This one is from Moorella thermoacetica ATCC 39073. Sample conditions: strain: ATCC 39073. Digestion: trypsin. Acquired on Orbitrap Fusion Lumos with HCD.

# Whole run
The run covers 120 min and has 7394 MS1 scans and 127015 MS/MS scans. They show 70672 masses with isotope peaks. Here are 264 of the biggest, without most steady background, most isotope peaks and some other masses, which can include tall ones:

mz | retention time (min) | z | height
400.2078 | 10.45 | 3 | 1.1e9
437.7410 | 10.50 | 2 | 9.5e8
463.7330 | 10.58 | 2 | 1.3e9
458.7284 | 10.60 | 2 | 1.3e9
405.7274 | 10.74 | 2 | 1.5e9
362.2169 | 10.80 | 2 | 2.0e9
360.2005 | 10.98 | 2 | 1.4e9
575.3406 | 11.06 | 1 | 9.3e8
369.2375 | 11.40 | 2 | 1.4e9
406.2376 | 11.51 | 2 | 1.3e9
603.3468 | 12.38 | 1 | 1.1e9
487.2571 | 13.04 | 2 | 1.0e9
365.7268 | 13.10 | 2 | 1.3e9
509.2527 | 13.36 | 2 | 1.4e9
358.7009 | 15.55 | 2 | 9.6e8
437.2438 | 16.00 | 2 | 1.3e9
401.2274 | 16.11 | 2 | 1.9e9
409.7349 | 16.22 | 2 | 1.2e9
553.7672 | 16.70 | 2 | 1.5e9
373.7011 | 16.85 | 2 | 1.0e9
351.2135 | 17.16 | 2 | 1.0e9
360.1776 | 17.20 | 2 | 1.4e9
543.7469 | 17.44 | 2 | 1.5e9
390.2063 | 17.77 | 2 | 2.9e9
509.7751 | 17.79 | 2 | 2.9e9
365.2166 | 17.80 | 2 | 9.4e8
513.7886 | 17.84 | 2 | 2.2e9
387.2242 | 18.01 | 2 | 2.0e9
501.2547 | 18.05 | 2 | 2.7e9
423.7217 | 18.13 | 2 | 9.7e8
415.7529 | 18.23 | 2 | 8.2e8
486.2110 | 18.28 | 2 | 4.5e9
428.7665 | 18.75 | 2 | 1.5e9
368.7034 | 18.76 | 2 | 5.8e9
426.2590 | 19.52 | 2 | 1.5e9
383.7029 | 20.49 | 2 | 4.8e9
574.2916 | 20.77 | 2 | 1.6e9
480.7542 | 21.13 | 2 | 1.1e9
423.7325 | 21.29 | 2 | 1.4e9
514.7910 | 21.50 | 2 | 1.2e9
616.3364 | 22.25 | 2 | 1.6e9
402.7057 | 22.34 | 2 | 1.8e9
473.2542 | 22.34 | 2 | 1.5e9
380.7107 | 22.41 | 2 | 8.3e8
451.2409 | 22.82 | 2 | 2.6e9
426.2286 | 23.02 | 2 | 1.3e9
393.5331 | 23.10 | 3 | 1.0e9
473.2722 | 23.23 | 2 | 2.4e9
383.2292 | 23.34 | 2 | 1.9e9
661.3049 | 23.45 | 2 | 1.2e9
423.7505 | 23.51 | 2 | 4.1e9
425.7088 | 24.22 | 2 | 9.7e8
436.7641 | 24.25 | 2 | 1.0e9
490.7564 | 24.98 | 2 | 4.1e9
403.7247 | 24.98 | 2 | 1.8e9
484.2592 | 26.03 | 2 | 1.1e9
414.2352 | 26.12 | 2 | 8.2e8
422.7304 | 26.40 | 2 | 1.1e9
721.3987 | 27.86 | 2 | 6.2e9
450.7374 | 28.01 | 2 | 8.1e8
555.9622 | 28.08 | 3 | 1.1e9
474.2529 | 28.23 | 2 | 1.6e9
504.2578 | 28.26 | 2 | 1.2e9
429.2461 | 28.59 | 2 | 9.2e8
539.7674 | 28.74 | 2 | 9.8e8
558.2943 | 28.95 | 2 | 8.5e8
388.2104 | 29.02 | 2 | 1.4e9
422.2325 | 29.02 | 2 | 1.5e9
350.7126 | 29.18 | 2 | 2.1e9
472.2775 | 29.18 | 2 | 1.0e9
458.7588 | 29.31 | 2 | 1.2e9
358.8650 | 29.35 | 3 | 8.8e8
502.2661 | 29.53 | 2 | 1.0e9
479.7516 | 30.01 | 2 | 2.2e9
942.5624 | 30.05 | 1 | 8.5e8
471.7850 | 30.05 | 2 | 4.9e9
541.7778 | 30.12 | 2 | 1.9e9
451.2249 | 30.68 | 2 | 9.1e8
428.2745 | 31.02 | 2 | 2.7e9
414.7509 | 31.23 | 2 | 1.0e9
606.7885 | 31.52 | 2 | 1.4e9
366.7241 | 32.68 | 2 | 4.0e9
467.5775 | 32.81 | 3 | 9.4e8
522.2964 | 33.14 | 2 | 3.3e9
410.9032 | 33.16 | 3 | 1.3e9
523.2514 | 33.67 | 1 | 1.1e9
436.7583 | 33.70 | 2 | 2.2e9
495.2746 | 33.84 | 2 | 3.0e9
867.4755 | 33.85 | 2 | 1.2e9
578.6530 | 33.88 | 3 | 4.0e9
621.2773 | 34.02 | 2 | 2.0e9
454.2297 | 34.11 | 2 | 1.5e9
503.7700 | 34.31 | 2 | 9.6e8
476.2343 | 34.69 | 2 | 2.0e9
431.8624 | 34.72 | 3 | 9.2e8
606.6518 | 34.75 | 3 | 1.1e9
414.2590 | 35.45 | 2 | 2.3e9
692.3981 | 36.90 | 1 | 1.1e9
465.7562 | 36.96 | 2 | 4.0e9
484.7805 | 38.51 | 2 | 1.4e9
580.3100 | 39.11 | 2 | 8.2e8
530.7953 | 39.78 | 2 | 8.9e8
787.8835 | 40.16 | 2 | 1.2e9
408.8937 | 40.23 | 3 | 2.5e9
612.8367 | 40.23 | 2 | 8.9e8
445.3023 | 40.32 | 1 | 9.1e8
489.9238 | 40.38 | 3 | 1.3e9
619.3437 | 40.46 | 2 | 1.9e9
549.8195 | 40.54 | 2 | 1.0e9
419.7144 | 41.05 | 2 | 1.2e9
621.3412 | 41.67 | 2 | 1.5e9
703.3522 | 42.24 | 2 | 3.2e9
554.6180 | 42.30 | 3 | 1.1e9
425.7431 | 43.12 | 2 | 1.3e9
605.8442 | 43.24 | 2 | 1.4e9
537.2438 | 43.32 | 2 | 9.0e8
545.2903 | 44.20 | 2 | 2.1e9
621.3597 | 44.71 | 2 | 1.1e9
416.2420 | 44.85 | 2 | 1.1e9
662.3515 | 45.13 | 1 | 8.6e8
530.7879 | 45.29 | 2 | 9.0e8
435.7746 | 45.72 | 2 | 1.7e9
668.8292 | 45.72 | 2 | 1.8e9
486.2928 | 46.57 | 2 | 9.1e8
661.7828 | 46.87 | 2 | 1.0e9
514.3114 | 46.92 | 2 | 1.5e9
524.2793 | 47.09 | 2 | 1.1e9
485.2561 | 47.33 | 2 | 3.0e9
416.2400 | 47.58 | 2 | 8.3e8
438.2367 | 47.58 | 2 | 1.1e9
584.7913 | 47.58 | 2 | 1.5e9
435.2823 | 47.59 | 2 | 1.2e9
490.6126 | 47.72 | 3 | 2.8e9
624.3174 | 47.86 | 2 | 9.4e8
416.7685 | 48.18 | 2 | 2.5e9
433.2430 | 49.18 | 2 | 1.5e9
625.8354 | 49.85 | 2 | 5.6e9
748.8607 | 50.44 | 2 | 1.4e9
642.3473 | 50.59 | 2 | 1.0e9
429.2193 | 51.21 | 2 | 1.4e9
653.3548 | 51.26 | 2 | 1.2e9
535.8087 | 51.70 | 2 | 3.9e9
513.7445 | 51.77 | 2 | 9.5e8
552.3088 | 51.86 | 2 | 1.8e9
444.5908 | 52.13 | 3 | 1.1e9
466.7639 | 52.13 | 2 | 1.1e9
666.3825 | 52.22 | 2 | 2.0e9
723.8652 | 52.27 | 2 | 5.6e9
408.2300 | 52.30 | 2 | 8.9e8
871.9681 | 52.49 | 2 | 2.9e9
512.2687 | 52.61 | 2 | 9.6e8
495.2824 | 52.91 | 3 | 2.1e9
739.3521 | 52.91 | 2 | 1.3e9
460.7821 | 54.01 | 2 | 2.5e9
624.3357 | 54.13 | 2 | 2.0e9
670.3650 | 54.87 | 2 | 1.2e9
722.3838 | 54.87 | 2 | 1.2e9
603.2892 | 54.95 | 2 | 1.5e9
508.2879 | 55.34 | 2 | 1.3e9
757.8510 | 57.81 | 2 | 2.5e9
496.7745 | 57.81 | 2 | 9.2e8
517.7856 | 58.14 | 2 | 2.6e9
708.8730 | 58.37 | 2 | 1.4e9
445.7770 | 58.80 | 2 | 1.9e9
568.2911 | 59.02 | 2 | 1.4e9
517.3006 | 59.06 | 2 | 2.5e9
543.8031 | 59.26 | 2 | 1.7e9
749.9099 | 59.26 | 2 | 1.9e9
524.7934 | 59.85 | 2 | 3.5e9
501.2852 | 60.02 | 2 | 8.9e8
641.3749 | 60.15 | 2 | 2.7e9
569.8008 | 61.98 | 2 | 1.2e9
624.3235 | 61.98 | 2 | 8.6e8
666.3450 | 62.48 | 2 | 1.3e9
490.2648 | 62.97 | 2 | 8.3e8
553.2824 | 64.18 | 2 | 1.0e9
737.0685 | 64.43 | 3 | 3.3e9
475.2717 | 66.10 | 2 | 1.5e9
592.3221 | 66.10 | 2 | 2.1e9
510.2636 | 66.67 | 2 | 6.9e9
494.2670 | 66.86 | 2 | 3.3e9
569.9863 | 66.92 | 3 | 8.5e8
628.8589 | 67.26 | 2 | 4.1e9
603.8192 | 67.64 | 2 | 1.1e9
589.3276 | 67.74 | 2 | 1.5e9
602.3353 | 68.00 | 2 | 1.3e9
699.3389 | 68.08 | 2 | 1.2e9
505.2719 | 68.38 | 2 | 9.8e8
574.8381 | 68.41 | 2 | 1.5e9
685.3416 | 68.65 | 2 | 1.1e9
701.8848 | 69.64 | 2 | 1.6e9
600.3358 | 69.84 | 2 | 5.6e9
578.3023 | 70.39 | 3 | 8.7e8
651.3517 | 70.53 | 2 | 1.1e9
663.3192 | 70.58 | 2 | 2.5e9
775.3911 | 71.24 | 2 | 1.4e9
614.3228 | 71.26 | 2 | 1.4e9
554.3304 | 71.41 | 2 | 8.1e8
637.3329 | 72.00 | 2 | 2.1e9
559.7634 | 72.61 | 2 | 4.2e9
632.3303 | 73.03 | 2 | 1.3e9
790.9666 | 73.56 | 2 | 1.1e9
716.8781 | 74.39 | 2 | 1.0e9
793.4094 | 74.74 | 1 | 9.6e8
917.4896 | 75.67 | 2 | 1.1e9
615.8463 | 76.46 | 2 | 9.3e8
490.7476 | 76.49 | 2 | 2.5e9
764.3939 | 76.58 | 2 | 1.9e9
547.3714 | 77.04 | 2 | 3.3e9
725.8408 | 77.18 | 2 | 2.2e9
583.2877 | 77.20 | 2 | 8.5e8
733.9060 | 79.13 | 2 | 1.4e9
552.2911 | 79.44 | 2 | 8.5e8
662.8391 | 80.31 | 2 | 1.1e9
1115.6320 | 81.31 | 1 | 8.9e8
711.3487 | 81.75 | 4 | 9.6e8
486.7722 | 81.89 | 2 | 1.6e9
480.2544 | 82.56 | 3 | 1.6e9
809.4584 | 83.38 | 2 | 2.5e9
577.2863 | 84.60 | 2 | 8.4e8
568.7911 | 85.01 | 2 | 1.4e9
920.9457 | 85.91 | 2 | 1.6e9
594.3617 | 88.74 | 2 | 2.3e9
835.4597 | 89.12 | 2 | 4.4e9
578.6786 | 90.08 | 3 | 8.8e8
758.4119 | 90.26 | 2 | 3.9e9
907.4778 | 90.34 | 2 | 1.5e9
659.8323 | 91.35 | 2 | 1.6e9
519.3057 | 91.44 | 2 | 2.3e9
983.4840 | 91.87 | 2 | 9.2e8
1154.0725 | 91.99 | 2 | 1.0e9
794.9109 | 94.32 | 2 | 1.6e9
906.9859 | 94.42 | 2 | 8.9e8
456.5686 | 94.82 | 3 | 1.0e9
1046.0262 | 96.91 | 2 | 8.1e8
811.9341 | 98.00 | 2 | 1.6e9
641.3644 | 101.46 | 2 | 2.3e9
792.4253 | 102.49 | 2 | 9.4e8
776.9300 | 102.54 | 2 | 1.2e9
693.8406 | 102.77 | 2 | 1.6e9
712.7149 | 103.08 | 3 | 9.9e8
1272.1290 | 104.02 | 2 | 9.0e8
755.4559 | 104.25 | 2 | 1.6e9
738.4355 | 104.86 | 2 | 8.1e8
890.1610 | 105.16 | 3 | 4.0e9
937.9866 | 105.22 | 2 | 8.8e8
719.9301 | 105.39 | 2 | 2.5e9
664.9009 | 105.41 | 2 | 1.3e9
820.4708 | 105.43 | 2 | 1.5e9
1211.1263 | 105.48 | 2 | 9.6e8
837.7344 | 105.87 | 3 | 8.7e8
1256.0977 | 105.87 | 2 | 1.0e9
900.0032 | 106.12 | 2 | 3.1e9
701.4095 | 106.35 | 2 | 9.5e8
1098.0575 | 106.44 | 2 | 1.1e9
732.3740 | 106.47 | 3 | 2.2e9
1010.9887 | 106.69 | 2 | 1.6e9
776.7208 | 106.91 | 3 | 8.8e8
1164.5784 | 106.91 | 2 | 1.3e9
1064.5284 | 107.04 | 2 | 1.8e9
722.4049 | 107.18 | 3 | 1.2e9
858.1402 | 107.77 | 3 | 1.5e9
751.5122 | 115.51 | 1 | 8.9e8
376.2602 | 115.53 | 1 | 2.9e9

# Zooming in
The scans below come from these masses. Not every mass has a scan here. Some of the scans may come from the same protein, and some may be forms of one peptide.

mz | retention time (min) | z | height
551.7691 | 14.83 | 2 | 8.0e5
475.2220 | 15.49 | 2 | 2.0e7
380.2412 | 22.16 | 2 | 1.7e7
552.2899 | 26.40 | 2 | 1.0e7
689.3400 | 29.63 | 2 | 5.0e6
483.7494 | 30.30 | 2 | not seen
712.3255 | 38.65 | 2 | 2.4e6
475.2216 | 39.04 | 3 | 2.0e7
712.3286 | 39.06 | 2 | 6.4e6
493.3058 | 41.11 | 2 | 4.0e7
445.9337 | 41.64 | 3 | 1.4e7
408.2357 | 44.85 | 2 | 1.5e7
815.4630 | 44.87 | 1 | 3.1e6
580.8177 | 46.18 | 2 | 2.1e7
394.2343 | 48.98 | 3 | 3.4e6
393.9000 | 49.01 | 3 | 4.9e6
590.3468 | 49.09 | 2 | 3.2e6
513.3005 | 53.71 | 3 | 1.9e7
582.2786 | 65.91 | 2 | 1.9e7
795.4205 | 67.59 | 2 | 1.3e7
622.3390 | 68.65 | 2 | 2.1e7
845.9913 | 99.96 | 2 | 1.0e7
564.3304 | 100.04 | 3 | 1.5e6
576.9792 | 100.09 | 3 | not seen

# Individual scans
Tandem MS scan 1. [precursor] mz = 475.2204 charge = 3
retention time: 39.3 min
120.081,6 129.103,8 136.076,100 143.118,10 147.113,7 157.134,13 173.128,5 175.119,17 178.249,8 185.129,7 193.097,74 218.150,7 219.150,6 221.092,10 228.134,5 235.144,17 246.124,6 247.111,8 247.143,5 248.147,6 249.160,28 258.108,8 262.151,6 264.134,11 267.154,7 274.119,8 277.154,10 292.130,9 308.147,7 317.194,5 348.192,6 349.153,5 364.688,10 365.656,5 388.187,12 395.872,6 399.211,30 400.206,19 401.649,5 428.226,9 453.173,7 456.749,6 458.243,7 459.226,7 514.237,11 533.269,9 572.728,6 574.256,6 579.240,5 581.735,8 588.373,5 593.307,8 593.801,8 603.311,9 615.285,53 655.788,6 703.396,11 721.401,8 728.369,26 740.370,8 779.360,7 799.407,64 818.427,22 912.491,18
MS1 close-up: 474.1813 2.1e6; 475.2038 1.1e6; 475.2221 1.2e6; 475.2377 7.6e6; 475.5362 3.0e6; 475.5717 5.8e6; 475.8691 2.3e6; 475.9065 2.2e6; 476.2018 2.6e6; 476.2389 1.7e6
Leading candidate: IYDEYHLEGER
Match confidence: 99%
Protein: ATP phosphoribosyltransferase regulatory subunit (hisZ, Q2RGV6)
Fragment matches:
* 175.119 = y1
* 603.311 = y5
* 740.370 = y6
* 574.256 = y9²⁺
* 655.788 = y10²⁺
* 277.154 = b2
* 249.160 = a2
* 136.076 = Imm-Y
Probable second peptide in the scan: GYQYIAITDHSR (3+, m/z 475.24): b2 221.092, y2 262.151, b3 349.153, y3 399.211, y4 514.237, y5 615.285, y6 728.369, y7 799.407, y8 912.491

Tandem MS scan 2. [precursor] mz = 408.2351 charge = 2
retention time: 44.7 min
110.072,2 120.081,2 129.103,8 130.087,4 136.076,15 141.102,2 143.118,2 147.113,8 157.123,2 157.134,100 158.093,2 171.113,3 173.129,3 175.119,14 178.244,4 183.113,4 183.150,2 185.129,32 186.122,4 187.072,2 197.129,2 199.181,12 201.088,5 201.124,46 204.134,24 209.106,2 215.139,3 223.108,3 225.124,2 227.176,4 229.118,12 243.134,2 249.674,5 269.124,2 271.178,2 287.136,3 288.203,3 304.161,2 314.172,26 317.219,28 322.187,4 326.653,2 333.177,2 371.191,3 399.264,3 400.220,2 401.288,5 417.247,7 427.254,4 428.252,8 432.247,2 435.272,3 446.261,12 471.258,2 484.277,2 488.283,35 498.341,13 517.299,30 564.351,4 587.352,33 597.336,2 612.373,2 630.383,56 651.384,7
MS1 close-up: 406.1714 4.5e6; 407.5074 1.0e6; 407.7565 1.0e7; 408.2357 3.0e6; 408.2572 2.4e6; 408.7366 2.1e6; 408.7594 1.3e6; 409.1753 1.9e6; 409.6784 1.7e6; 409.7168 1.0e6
Leading candidate: DLVALER
Match confidence: 90%
Protein: ATP phosphoribosyltransferase regulatory subunit (hisZ, Q2RGV6)
Fragment matches:
* 175.119 = y1
* 304.161 = y2
* 417.247 = y3
* 488.283 = y4
* 587.352 = y5
* 229.118 = b2
* 158.093 = y1-NH3
* 287.136 = y2-NH3
* 400.220 = y3-NH3
* 471.258 = y4-NH3
* 201.124 = a2
* 314.172 = internal ALE
Probable second peptide in the scan: AILAELGK (2+, m/z 407.76): y1 147.113, b2 185.129, y2 204.134, y3 317.219, y4 446.261, y5 517.299, y6 630.383

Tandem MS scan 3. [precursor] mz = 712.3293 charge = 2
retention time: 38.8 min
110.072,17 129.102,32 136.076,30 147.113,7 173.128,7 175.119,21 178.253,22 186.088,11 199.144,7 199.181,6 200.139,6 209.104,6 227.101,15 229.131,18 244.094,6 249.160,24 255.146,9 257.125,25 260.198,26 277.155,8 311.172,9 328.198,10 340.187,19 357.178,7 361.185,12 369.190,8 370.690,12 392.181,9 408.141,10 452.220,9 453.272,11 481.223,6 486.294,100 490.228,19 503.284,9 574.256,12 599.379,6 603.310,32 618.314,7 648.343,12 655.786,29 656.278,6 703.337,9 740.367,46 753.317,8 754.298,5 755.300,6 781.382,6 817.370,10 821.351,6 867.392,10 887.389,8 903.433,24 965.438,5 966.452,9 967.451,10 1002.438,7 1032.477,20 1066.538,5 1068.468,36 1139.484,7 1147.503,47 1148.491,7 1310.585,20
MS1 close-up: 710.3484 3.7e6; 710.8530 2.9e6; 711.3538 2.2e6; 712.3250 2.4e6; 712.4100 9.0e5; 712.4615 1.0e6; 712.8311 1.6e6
Same neutral mass as scan 1, in a different charge state. Shared peaks include that scan's b2, y1, y5, y6, y9²⁺ and y10²⁺.
Leading candidate: IYDEYHLEGER
Match confidence: 99%
Protein: ATP phosphoribosyltransferase regulatory subunit (hisZ, Q2RGV6)
Fragment matches:
* 175.119 = y1
* 361.185 = y3
* 490.228 = y4
* 603.310 = y5
* 740.367 = y6
* 370.690 = y6²⁺
* 903.433 = y7
* 452.220 = y7²⁺
* 1032.477 = y8
* 1147.503 = y9
* 574.256 = y9²⁺
* 655.786 = y10²⁺
* 277.155 = b2
* 392.181 = b3
* 821.351 = b6
* 249.160 = a2
* 408.141 = internal YDE
* 110.072 = Imm-H
* 136.076 = Imm-Y

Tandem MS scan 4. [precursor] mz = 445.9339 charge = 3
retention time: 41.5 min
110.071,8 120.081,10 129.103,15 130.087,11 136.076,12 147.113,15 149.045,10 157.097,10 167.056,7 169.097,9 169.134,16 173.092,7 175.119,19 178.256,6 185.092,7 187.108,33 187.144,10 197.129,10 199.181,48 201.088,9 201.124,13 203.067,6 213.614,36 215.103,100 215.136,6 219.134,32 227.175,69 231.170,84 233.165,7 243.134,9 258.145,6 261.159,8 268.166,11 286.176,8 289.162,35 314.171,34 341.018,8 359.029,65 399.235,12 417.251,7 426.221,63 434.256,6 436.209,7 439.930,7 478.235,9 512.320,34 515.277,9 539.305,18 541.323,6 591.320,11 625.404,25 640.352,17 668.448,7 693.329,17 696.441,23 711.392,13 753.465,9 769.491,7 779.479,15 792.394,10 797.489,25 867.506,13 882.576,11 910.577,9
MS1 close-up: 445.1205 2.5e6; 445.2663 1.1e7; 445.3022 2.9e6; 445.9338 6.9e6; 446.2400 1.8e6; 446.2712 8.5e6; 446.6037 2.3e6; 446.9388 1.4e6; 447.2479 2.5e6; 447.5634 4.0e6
Leading candidate: RLELLATIHGGR
Match confidence: 99%
Protein: ATP phosphoribosyltransferase regulatory subunit (hisZ, Q2RGV6)
Fragment matches:
* 175.119 = y1
* 289.162 = y3
* 426.221 = y4
* 213.614 = y4²⁺
* 539.305 = y5
* 640.352 = y6
* 711.392 = y7
* 399.235 = b3
* 512.320 = b4
* 625.404 = b5
* 696.441 = b6
* 797.489 = b7
* 910.577 = b8
* 779.479 = b7-H2O
* 668.448 = a6
* 769.491 = a7
* 882.576 = a8
* 439.930 = prec-H2O³⁺
* 268.166 = internal LAT-H2O
* 286.176 = internal LAT
* 110.071 = Imm-H

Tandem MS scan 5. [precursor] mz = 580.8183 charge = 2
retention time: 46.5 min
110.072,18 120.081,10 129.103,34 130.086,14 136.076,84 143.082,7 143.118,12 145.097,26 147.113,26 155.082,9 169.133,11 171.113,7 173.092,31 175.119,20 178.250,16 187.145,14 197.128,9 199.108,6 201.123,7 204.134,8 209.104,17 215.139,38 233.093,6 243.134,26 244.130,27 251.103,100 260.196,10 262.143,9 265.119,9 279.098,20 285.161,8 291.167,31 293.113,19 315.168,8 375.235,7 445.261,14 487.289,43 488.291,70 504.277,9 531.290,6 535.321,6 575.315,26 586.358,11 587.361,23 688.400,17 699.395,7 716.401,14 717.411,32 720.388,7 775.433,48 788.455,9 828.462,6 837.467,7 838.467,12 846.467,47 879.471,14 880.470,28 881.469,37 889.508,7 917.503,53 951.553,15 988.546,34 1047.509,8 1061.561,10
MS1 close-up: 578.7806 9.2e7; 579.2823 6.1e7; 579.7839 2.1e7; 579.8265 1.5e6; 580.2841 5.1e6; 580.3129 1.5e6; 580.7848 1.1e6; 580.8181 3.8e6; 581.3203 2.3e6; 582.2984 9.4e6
Leading candidate: TAAAASLAELSR
Match confidence: 99%
Protein: ATP phosphoribosyltransferase regulatory subunit (hisZ, Q2RGV6)
Fragment matches:
* 175.119 = y1
* 375.235 = y3
* 504.277 = y4
* 575.315 = y5
* 688.400 = y6
* 775.433 = y7
* 846.467 = y8
* 917.503 = y9
* 988.546 = y10
* 173.092 = b2
* 244.130 = b3
* 315.168 = b4
* 828.462 = y8-H2O
* 155.082 = b2-H2O
* 881.469 = b10-H2O
* 145.097 = a2

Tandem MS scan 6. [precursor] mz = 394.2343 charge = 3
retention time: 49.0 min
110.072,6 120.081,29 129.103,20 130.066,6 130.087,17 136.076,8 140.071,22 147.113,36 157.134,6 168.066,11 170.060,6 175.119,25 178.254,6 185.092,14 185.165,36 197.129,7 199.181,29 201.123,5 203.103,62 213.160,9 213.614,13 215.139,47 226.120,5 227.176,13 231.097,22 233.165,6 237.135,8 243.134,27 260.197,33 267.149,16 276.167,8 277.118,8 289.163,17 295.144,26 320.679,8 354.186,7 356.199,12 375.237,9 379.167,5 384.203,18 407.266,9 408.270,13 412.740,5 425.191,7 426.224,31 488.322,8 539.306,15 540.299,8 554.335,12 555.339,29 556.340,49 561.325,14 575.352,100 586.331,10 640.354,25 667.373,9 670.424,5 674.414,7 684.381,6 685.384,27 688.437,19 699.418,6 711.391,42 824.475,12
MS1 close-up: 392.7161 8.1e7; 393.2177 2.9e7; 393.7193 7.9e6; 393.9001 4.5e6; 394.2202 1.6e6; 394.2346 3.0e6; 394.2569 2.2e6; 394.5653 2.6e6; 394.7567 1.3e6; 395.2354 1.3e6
Leading candidate: LELLATIHGGR picked at isotope +1
Match confidence: 99%
Protein: ATP phosphoribosyltransferase regulatory subunit (hisZ, Q2RGV6)
Fragment matches:
* 175.119 = y1
* 289.163 = y3
* 426.224 = y4
* 213.614 = y4²⁺
* 539.306 = y5
* 640.354 = y6
* 320.679 = y6²⁺
* 711.391 = y7
* 356.199 = y7²⁺
* 824.475 = y8
* 412.740 = y8²⁺
* 243.134 = b2
* 215.139 = a2
* 110.072 = Imm-H

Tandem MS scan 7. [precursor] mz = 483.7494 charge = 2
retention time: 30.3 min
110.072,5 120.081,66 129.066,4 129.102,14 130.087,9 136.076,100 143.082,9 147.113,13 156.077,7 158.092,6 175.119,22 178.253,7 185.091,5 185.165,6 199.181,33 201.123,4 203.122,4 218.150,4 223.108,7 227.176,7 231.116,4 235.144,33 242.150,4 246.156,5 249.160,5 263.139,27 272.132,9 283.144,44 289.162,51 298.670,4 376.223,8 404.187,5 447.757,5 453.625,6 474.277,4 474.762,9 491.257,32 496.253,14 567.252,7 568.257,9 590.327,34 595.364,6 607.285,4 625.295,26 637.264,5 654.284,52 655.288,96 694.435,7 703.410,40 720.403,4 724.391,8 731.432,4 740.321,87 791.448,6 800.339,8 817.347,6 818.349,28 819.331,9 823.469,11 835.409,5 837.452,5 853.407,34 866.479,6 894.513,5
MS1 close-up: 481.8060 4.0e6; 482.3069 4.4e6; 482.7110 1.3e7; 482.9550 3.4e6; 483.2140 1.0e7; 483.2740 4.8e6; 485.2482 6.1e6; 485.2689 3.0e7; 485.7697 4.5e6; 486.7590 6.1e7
Leading candidate: unknown

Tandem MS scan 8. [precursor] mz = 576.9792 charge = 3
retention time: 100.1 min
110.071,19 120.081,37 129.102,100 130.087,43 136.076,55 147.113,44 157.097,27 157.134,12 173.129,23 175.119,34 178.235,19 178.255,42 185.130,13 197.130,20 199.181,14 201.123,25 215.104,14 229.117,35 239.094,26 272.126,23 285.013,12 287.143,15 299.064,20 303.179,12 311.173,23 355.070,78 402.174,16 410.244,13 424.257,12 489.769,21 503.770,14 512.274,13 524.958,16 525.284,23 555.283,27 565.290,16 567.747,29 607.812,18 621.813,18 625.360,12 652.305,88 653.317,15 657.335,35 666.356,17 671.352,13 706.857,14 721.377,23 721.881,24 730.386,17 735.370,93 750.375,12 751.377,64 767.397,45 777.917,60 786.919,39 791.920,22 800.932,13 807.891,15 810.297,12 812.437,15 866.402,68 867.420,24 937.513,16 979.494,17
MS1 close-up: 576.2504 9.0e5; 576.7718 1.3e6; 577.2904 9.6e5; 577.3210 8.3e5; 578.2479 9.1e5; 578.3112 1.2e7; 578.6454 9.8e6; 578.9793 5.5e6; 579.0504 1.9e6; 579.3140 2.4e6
Leading candidate: GVLQDLALPPEAVAGIK with a calcium ion in place of two protons (+37.947 Da) (unlocalised)
Match confidence: 40%
Protein: ATP phosphoribosyltransferase regulatory subunit (hisZ, Q2RGV6), if the peptide is right
Fragment matches:
* 147.113 = y1
* 786.919 = y15²⁺
* 157.097 = b2
* 130.087 = y1-NH3
* 721.377 = y14-H2O²⁺
* 777.917 = y15-H2O²⁺
* 129.102 = a2
* 721.881 = y14-H2O²⁺ 13C

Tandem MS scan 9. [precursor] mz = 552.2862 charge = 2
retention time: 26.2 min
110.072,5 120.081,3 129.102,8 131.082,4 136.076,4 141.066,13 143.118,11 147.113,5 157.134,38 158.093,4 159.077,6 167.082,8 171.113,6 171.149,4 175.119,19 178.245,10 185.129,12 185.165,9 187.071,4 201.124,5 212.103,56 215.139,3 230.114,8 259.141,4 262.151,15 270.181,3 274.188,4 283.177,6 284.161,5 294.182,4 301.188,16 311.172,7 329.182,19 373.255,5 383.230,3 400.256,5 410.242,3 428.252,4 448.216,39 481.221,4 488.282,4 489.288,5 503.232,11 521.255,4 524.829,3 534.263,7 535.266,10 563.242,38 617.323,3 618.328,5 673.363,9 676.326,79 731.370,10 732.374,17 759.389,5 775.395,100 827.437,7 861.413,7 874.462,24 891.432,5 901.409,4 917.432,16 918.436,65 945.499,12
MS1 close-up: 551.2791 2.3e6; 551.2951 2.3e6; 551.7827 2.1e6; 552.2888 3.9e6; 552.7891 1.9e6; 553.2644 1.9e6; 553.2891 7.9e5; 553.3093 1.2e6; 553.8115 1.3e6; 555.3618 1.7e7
Leading candidate: GTAVVLDGESR
Match confidence: 99%
Protein: ATP phosphoribosyltransferase regulatory subunit (hisZ, Q2RGV6)
Fragment matches:
* 175.119 = y1
* 262.151 = y2
* 448.216 = y4
* 563.242 = y5
* 676.326 = y6
* 775.395 = y7
* 874.462 = y8
* 945.499 = y9
* 159.077 = b2
* 230.114 = b3
* 329.182 = b4
* 428.252 = b5
* 158.093 = y1-NH3
* 141.066 = b2-H2O
* 212.103 = b3-H2O
* 311.172 = b4-H2O
* 410.242 = b5-H2O
* 131.082 = a2
* 301.188 = a4
* 400.256 = a5
* 143.118 = internal AV-CO
* 171.113 = internal AV
* 187.071 = internal GE
* 270.181 = internal AVV
Probable second peptide in the scan: ALGENEDVVR (2+, m/z 551.28): b2 185.129, y2 274.188, y3 373.255, y4 488.282, y5 617.323, y6 731.370, y8 917.432

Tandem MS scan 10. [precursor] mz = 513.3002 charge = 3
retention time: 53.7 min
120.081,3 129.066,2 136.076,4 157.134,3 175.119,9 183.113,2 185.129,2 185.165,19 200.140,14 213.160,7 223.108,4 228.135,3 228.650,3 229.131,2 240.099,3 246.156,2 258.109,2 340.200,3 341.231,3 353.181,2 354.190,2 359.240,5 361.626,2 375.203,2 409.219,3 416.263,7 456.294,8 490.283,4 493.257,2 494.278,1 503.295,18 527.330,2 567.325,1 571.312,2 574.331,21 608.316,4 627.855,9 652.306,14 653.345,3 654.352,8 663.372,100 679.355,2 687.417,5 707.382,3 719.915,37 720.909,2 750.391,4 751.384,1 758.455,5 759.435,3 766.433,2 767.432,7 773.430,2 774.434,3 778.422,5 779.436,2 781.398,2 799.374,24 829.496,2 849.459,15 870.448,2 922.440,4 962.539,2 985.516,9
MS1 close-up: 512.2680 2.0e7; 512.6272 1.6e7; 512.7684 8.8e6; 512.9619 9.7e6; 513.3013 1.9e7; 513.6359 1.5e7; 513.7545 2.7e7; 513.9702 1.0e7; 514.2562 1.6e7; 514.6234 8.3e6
Leading candidate: VLALRPEMTAPIAR
Match confidence: 99%
Protein: ATP phosphoribosyltransferase regulatory subunit (hisZ, Q2RGV6)
Fragment matches:
* 175.119 = y1
* 246.156 = y2
* 359.240 = y3
* 456.294 = y4
* 228.650 = y4²⁺
* 527.330 = y5
* 985.516 = y9
* 493.257 = y9²⁺
* 571.312 = y10²⁺
* 627.855 = y11²⁺
* 663.372 = y12²⁺
* 719.915 = y13²⁺
* 213.160 = b2
* 229.131 = y2-NH3
* 341.231 = y3-H2O
* 870.448 = y8-H2O
* 185.165 = a2
* 157.134 = internal LA-CO
* 185.129 = internal LA
Probable second peptide in the scan: VSAVHNVAAIASGIAR (3+, m/z 512.63): y4 416.263, y5 503.295, y6 574.331, b6 608.316, y7 687.417, b7 707.382, y8 758.455, b8 778.422, b9 849.459, b10 962.539

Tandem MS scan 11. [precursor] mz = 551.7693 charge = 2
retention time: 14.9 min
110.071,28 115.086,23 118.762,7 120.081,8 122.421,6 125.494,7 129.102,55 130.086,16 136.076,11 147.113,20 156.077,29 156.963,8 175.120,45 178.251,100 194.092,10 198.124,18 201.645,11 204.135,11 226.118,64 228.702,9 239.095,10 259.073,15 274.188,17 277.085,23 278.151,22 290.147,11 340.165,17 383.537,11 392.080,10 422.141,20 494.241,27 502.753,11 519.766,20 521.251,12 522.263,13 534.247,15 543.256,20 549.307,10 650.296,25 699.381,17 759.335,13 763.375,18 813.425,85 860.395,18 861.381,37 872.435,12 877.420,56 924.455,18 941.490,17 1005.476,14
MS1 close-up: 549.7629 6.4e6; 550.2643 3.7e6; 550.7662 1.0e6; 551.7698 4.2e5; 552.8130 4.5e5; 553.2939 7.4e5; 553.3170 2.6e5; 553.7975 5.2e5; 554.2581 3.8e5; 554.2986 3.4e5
Leading candidate: unidentified

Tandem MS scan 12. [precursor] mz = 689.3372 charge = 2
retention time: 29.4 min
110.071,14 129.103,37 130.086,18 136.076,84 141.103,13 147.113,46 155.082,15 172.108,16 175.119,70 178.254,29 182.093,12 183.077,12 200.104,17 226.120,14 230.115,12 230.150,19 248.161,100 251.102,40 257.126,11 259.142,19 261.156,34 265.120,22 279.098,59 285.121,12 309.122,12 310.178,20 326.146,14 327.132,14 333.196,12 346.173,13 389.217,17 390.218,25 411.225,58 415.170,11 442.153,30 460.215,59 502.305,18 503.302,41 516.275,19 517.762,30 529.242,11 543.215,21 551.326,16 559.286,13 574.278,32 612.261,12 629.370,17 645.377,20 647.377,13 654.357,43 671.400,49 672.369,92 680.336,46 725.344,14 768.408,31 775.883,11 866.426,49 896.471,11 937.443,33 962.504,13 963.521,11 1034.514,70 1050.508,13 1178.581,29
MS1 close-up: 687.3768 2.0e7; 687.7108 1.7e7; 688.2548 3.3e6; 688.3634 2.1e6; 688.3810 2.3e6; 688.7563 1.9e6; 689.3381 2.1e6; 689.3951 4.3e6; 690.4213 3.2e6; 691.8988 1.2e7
Leading candidate: QAGSPAGEEGALYK
Match confidence: 99%
Protein: ATP phosphoribosyltransferase regulatory subunit (hisZ, Q2RGV6)
Fragment matches:
* 147.113 = y1
* 310.178 = y2
* 551.326 = y5
* 866.426 = y8
* 1034.514 = y10
* 517.762 = y10²⁺
* 1178.581 = y12
* 200.104 = b2
* 257.126 = b3
* 129.103 = y1-H2O
* 130.086 = y1-NH3
* 182.093 = b2-H2O
* 183.077 = b2-NH3
* 326.146 = b4-H2O
* 327.132 = b4-NH3
* 1050.508 = b12-H2O
* 172.108 = a2
* 680.336 = prec-H2O²⁺
* 226.120 = internal PAG
* 136.076 = Imm-Y

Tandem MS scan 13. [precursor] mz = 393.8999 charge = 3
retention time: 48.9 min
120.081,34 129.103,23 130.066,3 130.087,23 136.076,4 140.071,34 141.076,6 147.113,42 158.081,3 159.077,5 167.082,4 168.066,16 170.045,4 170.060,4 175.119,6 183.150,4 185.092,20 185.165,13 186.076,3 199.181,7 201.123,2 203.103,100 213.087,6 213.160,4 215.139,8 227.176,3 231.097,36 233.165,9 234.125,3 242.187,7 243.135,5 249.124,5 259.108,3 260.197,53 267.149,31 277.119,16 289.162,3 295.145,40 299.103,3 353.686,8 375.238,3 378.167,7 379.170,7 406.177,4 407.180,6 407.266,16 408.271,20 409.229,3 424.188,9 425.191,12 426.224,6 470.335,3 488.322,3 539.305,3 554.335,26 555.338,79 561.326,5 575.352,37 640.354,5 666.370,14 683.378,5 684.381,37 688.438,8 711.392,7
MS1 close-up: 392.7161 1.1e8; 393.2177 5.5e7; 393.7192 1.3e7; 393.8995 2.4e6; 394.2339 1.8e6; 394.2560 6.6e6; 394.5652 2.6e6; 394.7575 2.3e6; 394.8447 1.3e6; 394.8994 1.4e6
Compared with scan 4, the neutral mass is about 156.10 Da lighter. Shared peaks include that scan's y1, y3, y4, y5, y6 and y7. Shifted by that mass: scan 4's b3 to 243.135 (b2 here).
Leading candidate: LELLATIHGGR
Match confidence: 90%
Protein: ATP phosphoribosyltransferase regulatory subunit (hisZ, Q2RGV6)
Fragment matches:
* 175.119 = y1
* 289.162 = y3
* 426.224 = y4
* 539.305 = y5
* 640.354 = y6
* 711.392 = y7
* 243.135 = b2
* 215.139 = a2
Probable second peptide in the scan: VLSLLSR (2+, m/z 394.26): b2 213.160, y3 375.238, y4 488.322, y5 575.352, y6 688.438

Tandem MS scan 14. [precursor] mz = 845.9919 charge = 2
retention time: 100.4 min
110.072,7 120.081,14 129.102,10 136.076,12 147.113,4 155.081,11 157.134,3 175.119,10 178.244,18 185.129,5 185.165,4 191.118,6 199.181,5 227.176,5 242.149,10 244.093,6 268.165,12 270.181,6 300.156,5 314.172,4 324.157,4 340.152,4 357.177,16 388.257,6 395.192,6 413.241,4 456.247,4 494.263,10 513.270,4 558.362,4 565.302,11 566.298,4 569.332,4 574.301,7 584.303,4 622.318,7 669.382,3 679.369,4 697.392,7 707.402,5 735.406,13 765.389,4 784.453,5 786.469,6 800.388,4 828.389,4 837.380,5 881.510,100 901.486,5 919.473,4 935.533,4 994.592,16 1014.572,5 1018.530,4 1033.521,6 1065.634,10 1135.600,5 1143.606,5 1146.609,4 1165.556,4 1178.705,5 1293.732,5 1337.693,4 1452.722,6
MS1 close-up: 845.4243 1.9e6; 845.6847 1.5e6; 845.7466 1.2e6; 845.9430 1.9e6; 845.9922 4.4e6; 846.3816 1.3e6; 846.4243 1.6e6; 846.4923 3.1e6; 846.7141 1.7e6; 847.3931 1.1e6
Leading candidate: GVLQDLALPPEAVAGIK
Match confidence: 99%
Protein: ATP phosphoribosyltransferase regulatory subunit (hisZ, Q2RGV6)
Fragment matches:
* 147.113 = y1
* 388.257 = y4
* 558.362 = y6
* 784.453 = y8
* 881.510 = y9
* 994.592 = y10
* 1065.634 = y11
* 1178.705 = y12
* 1293.732 = y13
* 270.181 = b3
* 513.270 = b5
* 697.392 = b7
* 669.382 = y7-H2O
* 679.369 = b7-H2O
* 129.102 = a2
* 242.149 = internal AVA
* 300.156 = internal DLA
* 324.157 = internal PPE
* 357.177 = internal LQD
* 395.192 = internal PPEA
* 413.241 = internal DLAL
* 456.247 = internal VLQD
* 494.263 = internal PPEAV
* 565.302 = internal PPEAVA

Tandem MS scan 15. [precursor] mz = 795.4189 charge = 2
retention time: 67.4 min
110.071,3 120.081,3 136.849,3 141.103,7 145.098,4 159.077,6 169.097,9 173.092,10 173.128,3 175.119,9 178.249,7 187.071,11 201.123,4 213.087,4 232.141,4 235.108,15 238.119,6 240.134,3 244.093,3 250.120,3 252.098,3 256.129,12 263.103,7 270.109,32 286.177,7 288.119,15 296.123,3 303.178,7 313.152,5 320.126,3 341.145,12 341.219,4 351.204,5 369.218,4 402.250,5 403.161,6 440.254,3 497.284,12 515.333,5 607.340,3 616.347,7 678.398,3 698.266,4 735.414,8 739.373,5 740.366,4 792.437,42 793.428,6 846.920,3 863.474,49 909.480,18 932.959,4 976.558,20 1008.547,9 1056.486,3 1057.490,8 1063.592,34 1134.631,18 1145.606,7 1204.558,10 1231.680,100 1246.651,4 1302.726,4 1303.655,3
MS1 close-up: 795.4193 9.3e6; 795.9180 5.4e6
Leading candidate: GETAPASLAGGYLVAGR
Match confidence: 99%
Protein: ATP phosphoribosyltransferase regulatory subunit (hisZ, Q2RGV6)
Fragment matches:
* 175.119 = y1
* 232.141 = y2
* 303.178 = y3
* 402.250 = y4
* 515.333 = y5
* 678.398 = y6
* 735.414 = y7
* 792.437 = y8
* 863.474 = y9
* 976.558 = y10
* 1063.592 = y11
* 1134.631 = y12
* 1231.680 = y13
* 616.347 = y13²⁺
* 1302.726 = y14
* 187.071 = b2
* 288.119 = b3
* 607.340 = y13-H2O²⁺
* 270.109 = b3-H2O
* 341.145 = b4-H2O
* 1057.490 = b12-H2O
* 159.077 = a2
* 141.103 = internal AP-CO
* 145.098 = internal TA-CO
* 169.097 = internal AP
* 173.092 = internal TA
* 173.128 = internal SL-CO
* 201.123 = internal SL
* 238.119 = internal PAS-H2O
* 240.134 = internal APA
* 256.129 = internal PAS
* 341.219 = internal LVAG
* 440.254 = internal PASLA

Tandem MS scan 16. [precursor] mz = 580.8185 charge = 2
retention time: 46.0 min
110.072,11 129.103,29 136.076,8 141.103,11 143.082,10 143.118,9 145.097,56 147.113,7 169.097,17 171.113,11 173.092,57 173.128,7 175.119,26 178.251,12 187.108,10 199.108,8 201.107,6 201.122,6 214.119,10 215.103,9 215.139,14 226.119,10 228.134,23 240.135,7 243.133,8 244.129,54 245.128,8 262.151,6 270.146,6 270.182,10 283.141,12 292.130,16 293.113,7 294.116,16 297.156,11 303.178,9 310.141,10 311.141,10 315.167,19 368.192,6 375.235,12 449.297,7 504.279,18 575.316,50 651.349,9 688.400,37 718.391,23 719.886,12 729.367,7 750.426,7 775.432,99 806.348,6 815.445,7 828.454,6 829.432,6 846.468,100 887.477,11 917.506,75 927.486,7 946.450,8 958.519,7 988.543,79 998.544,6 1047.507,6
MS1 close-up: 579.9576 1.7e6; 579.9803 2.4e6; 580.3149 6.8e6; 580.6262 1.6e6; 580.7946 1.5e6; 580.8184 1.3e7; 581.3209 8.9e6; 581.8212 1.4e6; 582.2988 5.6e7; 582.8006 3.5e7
The same precursor as scan 5 and at about the same time. Recurring here: scan 5's y3, y4, y5, y6, y7, y8, y9 and y10.
Leading candidate: TAAAASLAELSR
Match confidence: 99%
Protein: ATP phosphoribosyltransferase regulatory subunit (hisZ, Q2RGV6)
Fragment matches:
* 175.119 = y1
* 262.151 = y2
* 375.235 = y3
* 504.279 = y4
* 575.316 = y5
* 688.400 = y6
* 775.432 = y7
* 846.468 = y8
* 917.506 = y9
* 988.543 = y10
* 173.092 = b2
* 244.129 = b3
* 315.167 = b4
* 828.454 = y8-H2O
* 226.119 = b3-H2O
* 297.156 = b4-H2O
* 368.192 = b5-H2O
* 145.097 = a2
* 143.082 = internal AA
* 173.128 = internal SL-CO
* 201.122 = internal SL
* 214.119 = internal AAA
* 215.139 = internal EL-CO
* 243.133 = internal EL

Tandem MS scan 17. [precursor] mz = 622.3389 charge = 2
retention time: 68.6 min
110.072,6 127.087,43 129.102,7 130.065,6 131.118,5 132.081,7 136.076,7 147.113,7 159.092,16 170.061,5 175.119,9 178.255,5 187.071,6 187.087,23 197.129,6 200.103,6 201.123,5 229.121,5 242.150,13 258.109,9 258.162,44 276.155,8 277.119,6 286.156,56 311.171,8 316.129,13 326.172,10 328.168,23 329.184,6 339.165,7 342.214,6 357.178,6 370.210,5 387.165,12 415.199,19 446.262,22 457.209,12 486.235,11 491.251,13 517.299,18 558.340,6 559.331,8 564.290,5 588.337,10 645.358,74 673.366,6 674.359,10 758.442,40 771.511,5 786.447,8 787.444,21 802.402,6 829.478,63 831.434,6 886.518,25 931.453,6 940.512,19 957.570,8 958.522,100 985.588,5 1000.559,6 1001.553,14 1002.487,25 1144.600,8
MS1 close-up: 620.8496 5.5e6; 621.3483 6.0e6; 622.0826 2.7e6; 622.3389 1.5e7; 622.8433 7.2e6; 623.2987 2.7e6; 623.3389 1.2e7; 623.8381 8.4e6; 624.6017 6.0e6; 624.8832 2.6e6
Leading candidate: VWEALGAAGLEK
Match confidence: 99%
Protein: ATP phosphoribosyltransferase regulatory subunit (hisZ, Q2RGV6)
Fragment matches:
* 147.113 = y1
* 276.155 = y2
* 446.262 = y4
* 517.299 = y5
* 588.337 = y6
* 645.358 = y7
* 758.442 = y8
* 829.478 = y9
* 958.522 = y10
* 1144.600 = y11
* 286.156 = b2
* 415.199 = b3
* 486.235 = b4
* 129.102 = y1-H2O
* 940.512 = y10-H2O
* 564.290 = y11-NH3²⁺
* 258.162 = a2
* 200.103 = internal GAA
* 242.150 = internal ALG
* 316.129 = internal WE
* 387.165 = internal WEA
* 159.092 = Imm-W

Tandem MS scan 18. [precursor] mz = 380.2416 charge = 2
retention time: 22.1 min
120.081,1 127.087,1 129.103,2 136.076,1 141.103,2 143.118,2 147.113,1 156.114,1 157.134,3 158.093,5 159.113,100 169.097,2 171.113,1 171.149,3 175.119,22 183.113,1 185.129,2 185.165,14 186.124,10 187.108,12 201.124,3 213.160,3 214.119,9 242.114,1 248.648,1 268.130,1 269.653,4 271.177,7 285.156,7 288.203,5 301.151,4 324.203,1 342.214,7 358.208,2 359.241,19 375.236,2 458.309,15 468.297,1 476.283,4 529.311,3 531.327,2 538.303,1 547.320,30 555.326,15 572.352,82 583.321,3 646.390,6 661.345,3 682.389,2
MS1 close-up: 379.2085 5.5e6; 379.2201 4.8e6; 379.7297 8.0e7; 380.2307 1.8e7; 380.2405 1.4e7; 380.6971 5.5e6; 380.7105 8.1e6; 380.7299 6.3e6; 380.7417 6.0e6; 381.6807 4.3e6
Leading candidate: LVATSLR
Match confidence: 99%
Protein: ATP phosphoribosyltransferase regulatory subunit (hisZ, Q2RGV6)
Fragment matches:
* 175.119 = y1
* 288.203 = y2
* 375.236 = y3
* 476.283 = y4
* 547.320 = y5
* 646.390 = y6
* 213.160 = b2
* 158.093 = y1-NH3
* 271.177 = y2-NH3
* 358.208 = y3-NH3
* 529.311 = y5-H2O
* 185.165 = a2
Probable second peptide in the scan: SVNVALR (2+, m/z 379.73): b2 187.108, b3 301.151, y3 359.241, y4 458.309, y5 572.352

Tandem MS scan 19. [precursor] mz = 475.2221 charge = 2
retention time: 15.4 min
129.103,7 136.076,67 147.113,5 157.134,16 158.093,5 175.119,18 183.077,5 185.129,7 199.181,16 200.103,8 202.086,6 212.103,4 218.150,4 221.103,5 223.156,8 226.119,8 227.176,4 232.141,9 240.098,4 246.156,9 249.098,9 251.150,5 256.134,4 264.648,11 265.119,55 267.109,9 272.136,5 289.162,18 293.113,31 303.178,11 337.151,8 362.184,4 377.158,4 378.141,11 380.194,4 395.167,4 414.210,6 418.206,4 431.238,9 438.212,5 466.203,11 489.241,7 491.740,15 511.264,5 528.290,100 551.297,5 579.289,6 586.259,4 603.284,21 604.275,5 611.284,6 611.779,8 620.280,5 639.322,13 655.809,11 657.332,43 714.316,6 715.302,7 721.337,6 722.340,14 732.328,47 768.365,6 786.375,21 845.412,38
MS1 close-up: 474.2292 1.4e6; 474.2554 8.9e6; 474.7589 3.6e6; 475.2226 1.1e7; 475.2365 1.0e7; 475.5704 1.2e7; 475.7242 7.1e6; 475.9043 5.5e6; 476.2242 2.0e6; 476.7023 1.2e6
Leading candidate: YEEPQAGR
Match confidence: 99%
Protein: ATP phosphoribosyltransferase regulatory subunit (hisZ, Q2RGV6)
Fragment matches:
* 175.119 = y1
* 232.141 = y2
* 303.178 = y3
* 431.238 = y4
* 528.290 = y5
* 264.648 = y5²⁺
* 657.332 = y6
* 786.375 = y7
* 293.113 = b2
* 158.093 = y1-NH3
* 414.210 = y4-NH3
* 511.264 = y5-NH3
* 256.134 = y5-NH3²⁺
* 639.322 = y6-H2O
* 768.365 = y7-H2O
* 265.119 = a2
* 200.103 = internal QA
* 226.119 = internal PQ
* 136.076 = Imm-Y
Probable second peptide in the scan: IAQEHIENAENR (3+, m/z 475.24): b2 185.129, y2 289.162, y3 418.206, y4 489.241, b5 579.289, y5 603.284, y6 732.328, y7 845.412

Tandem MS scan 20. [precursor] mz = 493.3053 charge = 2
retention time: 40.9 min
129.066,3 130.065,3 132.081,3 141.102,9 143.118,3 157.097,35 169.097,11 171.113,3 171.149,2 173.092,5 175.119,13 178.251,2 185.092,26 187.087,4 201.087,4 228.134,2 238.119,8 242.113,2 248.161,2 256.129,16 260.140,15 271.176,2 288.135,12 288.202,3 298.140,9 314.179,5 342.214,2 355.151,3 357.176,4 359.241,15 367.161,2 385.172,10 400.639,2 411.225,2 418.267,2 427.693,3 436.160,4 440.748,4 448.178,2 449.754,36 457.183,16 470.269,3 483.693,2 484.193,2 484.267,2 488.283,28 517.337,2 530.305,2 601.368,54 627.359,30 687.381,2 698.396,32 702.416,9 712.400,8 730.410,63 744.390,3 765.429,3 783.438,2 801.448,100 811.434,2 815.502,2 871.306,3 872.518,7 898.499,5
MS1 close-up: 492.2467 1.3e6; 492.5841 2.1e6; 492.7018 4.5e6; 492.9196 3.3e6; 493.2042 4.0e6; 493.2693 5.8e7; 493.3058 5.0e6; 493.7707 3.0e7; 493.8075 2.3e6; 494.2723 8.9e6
Leading candidate: LGLGQVAVTK
Match confidence: 90%
Protein: ATP phosphoribosyltransferase regulatory subunit (hisZ, Q2RGV6)
Fragment matches:
* 248.161 = y2
* 418.267 = y4
* 517.337 = y5
* 702.416 = y7
* 815.502 = y8
* 872.518 = y9
* 171.113 = b2
* 143.118 = a2
Probable second peptide in the scan: SPAELEALR (2+, m/z 493.27): y1 175.119, b2 185.092, b3 256.129, y2 288.202, y3 359.241, b4 385.172, y4 488.283, y5 601.368, y6 730.410, y7 801.448, y8 898.499

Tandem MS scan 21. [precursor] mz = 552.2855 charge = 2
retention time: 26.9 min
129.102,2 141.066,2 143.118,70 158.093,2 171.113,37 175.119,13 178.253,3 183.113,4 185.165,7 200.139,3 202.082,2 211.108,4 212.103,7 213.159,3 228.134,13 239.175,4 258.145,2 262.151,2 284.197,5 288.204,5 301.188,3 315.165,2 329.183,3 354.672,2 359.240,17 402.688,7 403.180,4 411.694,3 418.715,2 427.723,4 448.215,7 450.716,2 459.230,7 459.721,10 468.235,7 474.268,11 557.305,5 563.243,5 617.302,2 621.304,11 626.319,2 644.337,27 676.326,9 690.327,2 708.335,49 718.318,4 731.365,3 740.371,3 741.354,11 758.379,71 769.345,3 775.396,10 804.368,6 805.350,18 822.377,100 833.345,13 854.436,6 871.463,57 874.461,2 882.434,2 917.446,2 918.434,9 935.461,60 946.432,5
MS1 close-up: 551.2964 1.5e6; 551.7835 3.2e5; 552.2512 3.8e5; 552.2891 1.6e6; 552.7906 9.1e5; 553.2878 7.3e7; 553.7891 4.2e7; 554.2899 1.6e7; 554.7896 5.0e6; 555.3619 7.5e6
Same precursor as scan 9. The peaks in common include that scan's b4, y1, y2, y4, y5, y6, y7 and y8.
Leading candidate: GTAVVLDGESR
Match confidence: 90%
Protein: ATP phosphoribosyltransferase regulatory subunit (hisZ, Q2RGV6)
Fragment matches:
* 175.119 = y1
* 262.151 = y2
* 448.215 = y4
* 563.243 = y5
* 676.326 = y6
* 775.396 = y7
* 874.461 = y8
* 329.183 = b4
* 158.093 = y1-NH3
* 141.066 = b2-H2O
* 212.103 = b3-H2O
* 301.188 = a4

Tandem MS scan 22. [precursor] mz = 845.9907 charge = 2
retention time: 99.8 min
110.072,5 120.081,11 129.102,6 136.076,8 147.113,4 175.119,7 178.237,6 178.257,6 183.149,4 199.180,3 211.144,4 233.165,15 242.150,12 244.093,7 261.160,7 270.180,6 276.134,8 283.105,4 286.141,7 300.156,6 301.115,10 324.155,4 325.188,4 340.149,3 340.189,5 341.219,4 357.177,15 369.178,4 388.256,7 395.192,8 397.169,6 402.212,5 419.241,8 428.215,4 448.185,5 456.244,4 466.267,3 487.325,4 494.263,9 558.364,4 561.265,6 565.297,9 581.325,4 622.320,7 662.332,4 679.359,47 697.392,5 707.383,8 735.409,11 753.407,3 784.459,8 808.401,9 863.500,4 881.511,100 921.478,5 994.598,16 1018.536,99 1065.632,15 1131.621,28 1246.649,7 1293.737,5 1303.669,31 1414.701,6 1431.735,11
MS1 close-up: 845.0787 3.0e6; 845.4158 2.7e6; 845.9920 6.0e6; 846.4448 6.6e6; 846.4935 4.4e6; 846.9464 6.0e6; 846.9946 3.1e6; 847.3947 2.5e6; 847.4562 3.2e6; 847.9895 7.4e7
The same precursor as scan 14. Recurring here: that scan's y1, y4, y6, y8, y9, y10, y11 and y13.
Leading candidate: GVLQDLALPPEAVAGIK
Match confidence: 99%
Protein: ATP phosphoribosyltransferase regulatory subunit (hisZ, Q2RGV6)
Fragment matches:
* 147.113 = y1
* 388.256 = y4
* 487.325 = y5
* 558.364 = y6
* 784.459 = y8
* 881.511 = y9
* 994.598 = y10
* 1065.632 = y11
* 1293.737 = y13
* 270.180 = b3
* 697.392 = b7
* 863.500 = y9-H2O
* 129.102 = a2
* 242.150 = internal AVA
* 300.156 = internal DLA
* 324.155 = internal PPE
* 341.219 = internal VLQ
* 357.177 = internal LQD
* 395.192 = internal PPEA
* 428.215 = internal QDLA
* 456.244 = internal VLQD
* 494.263 = internal PPEAV
* 565.297 = internal PPEAVA
Probable second peptide in the scan: IFQGDLPLEPYPFR (2+, m/z 846.44): y1 175.119, b2 261.160, y3 419.241, b5 561.265, y5 679.359, y6 808.401, y7 921.478, y8 1018.536, y9 1131.621, y10 1246.649, y11 1303.669, y12 1431.735

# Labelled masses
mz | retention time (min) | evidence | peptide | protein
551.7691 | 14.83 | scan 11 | no label | -
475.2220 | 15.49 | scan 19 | YEEPQAGR | hisZ
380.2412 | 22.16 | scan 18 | LVATSLR | hisZ
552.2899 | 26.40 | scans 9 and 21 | GTAVVLDGESR | hisZ
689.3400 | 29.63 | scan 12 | QAGSPAGEEGALYK | hisZ
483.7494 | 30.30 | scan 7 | no label | -
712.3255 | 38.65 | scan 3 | IYDEYHLEGER | hisZ
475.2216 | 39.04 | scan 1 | IYDEYHLEGER | hisZ
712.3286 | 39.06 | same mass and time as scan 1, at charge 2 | IYDEYHLEGER | hisZ
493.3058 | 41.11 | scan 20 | LGLGQVAVTK | hisZ
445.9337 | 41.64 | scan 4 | RLELLATIHGGR | hisZ
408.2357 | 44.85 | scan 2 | DLVALER | hisZ
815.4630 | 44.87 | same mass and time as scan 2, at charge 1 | DLVALER | hisZ
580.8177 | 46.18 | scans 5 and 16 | TAAAASLAELSR | hisZ
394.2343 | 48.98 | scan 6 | LELLATIHGGR picked at isotope +1 | hisZ
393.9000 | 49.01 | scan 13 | LELLATIHGGR | hisZ
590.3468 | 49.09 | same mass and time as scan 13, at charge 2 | LELLATIHGGR | hisZ
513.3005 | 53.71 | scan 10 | VLALRPEMTAPIAR | hisZ
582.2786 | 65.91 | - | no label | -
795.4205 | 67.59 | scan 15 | GETAPASLAGGYLVAGR | hisZ
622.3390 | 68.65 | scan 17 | VWEALGAAGLEK | hisZ
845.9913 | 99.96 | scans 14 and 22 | GVLQDLALPPEAVAGIK | hisZ
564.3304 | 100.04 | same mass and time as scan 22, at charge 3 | GVLQDLALPPEAVAGIK | hisZ
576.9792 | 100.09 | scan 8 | GVLQDLALPPEAVAGIK plus a calcium ion in place of two protons (+37.947 Da), site not determined (only a guess) | hisZ, if the peptide is right

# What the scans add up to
- Scans 1, 2, 3, 4, 5, 6, 9, 10, 12, 13, 14, 15, 16, 17, 18, 19, 20, 21 and 22: 14 peptides of ATP phosphoribosyltransferase regulatory subunit (hisZ, Q2RGV6). These scans cover residues 55-68, 76-96, 113-120, 161-187, 194-211, 214-225, 238-261, 326-342 and 358-368 of its 389 residues. Scan 8 may belong here too.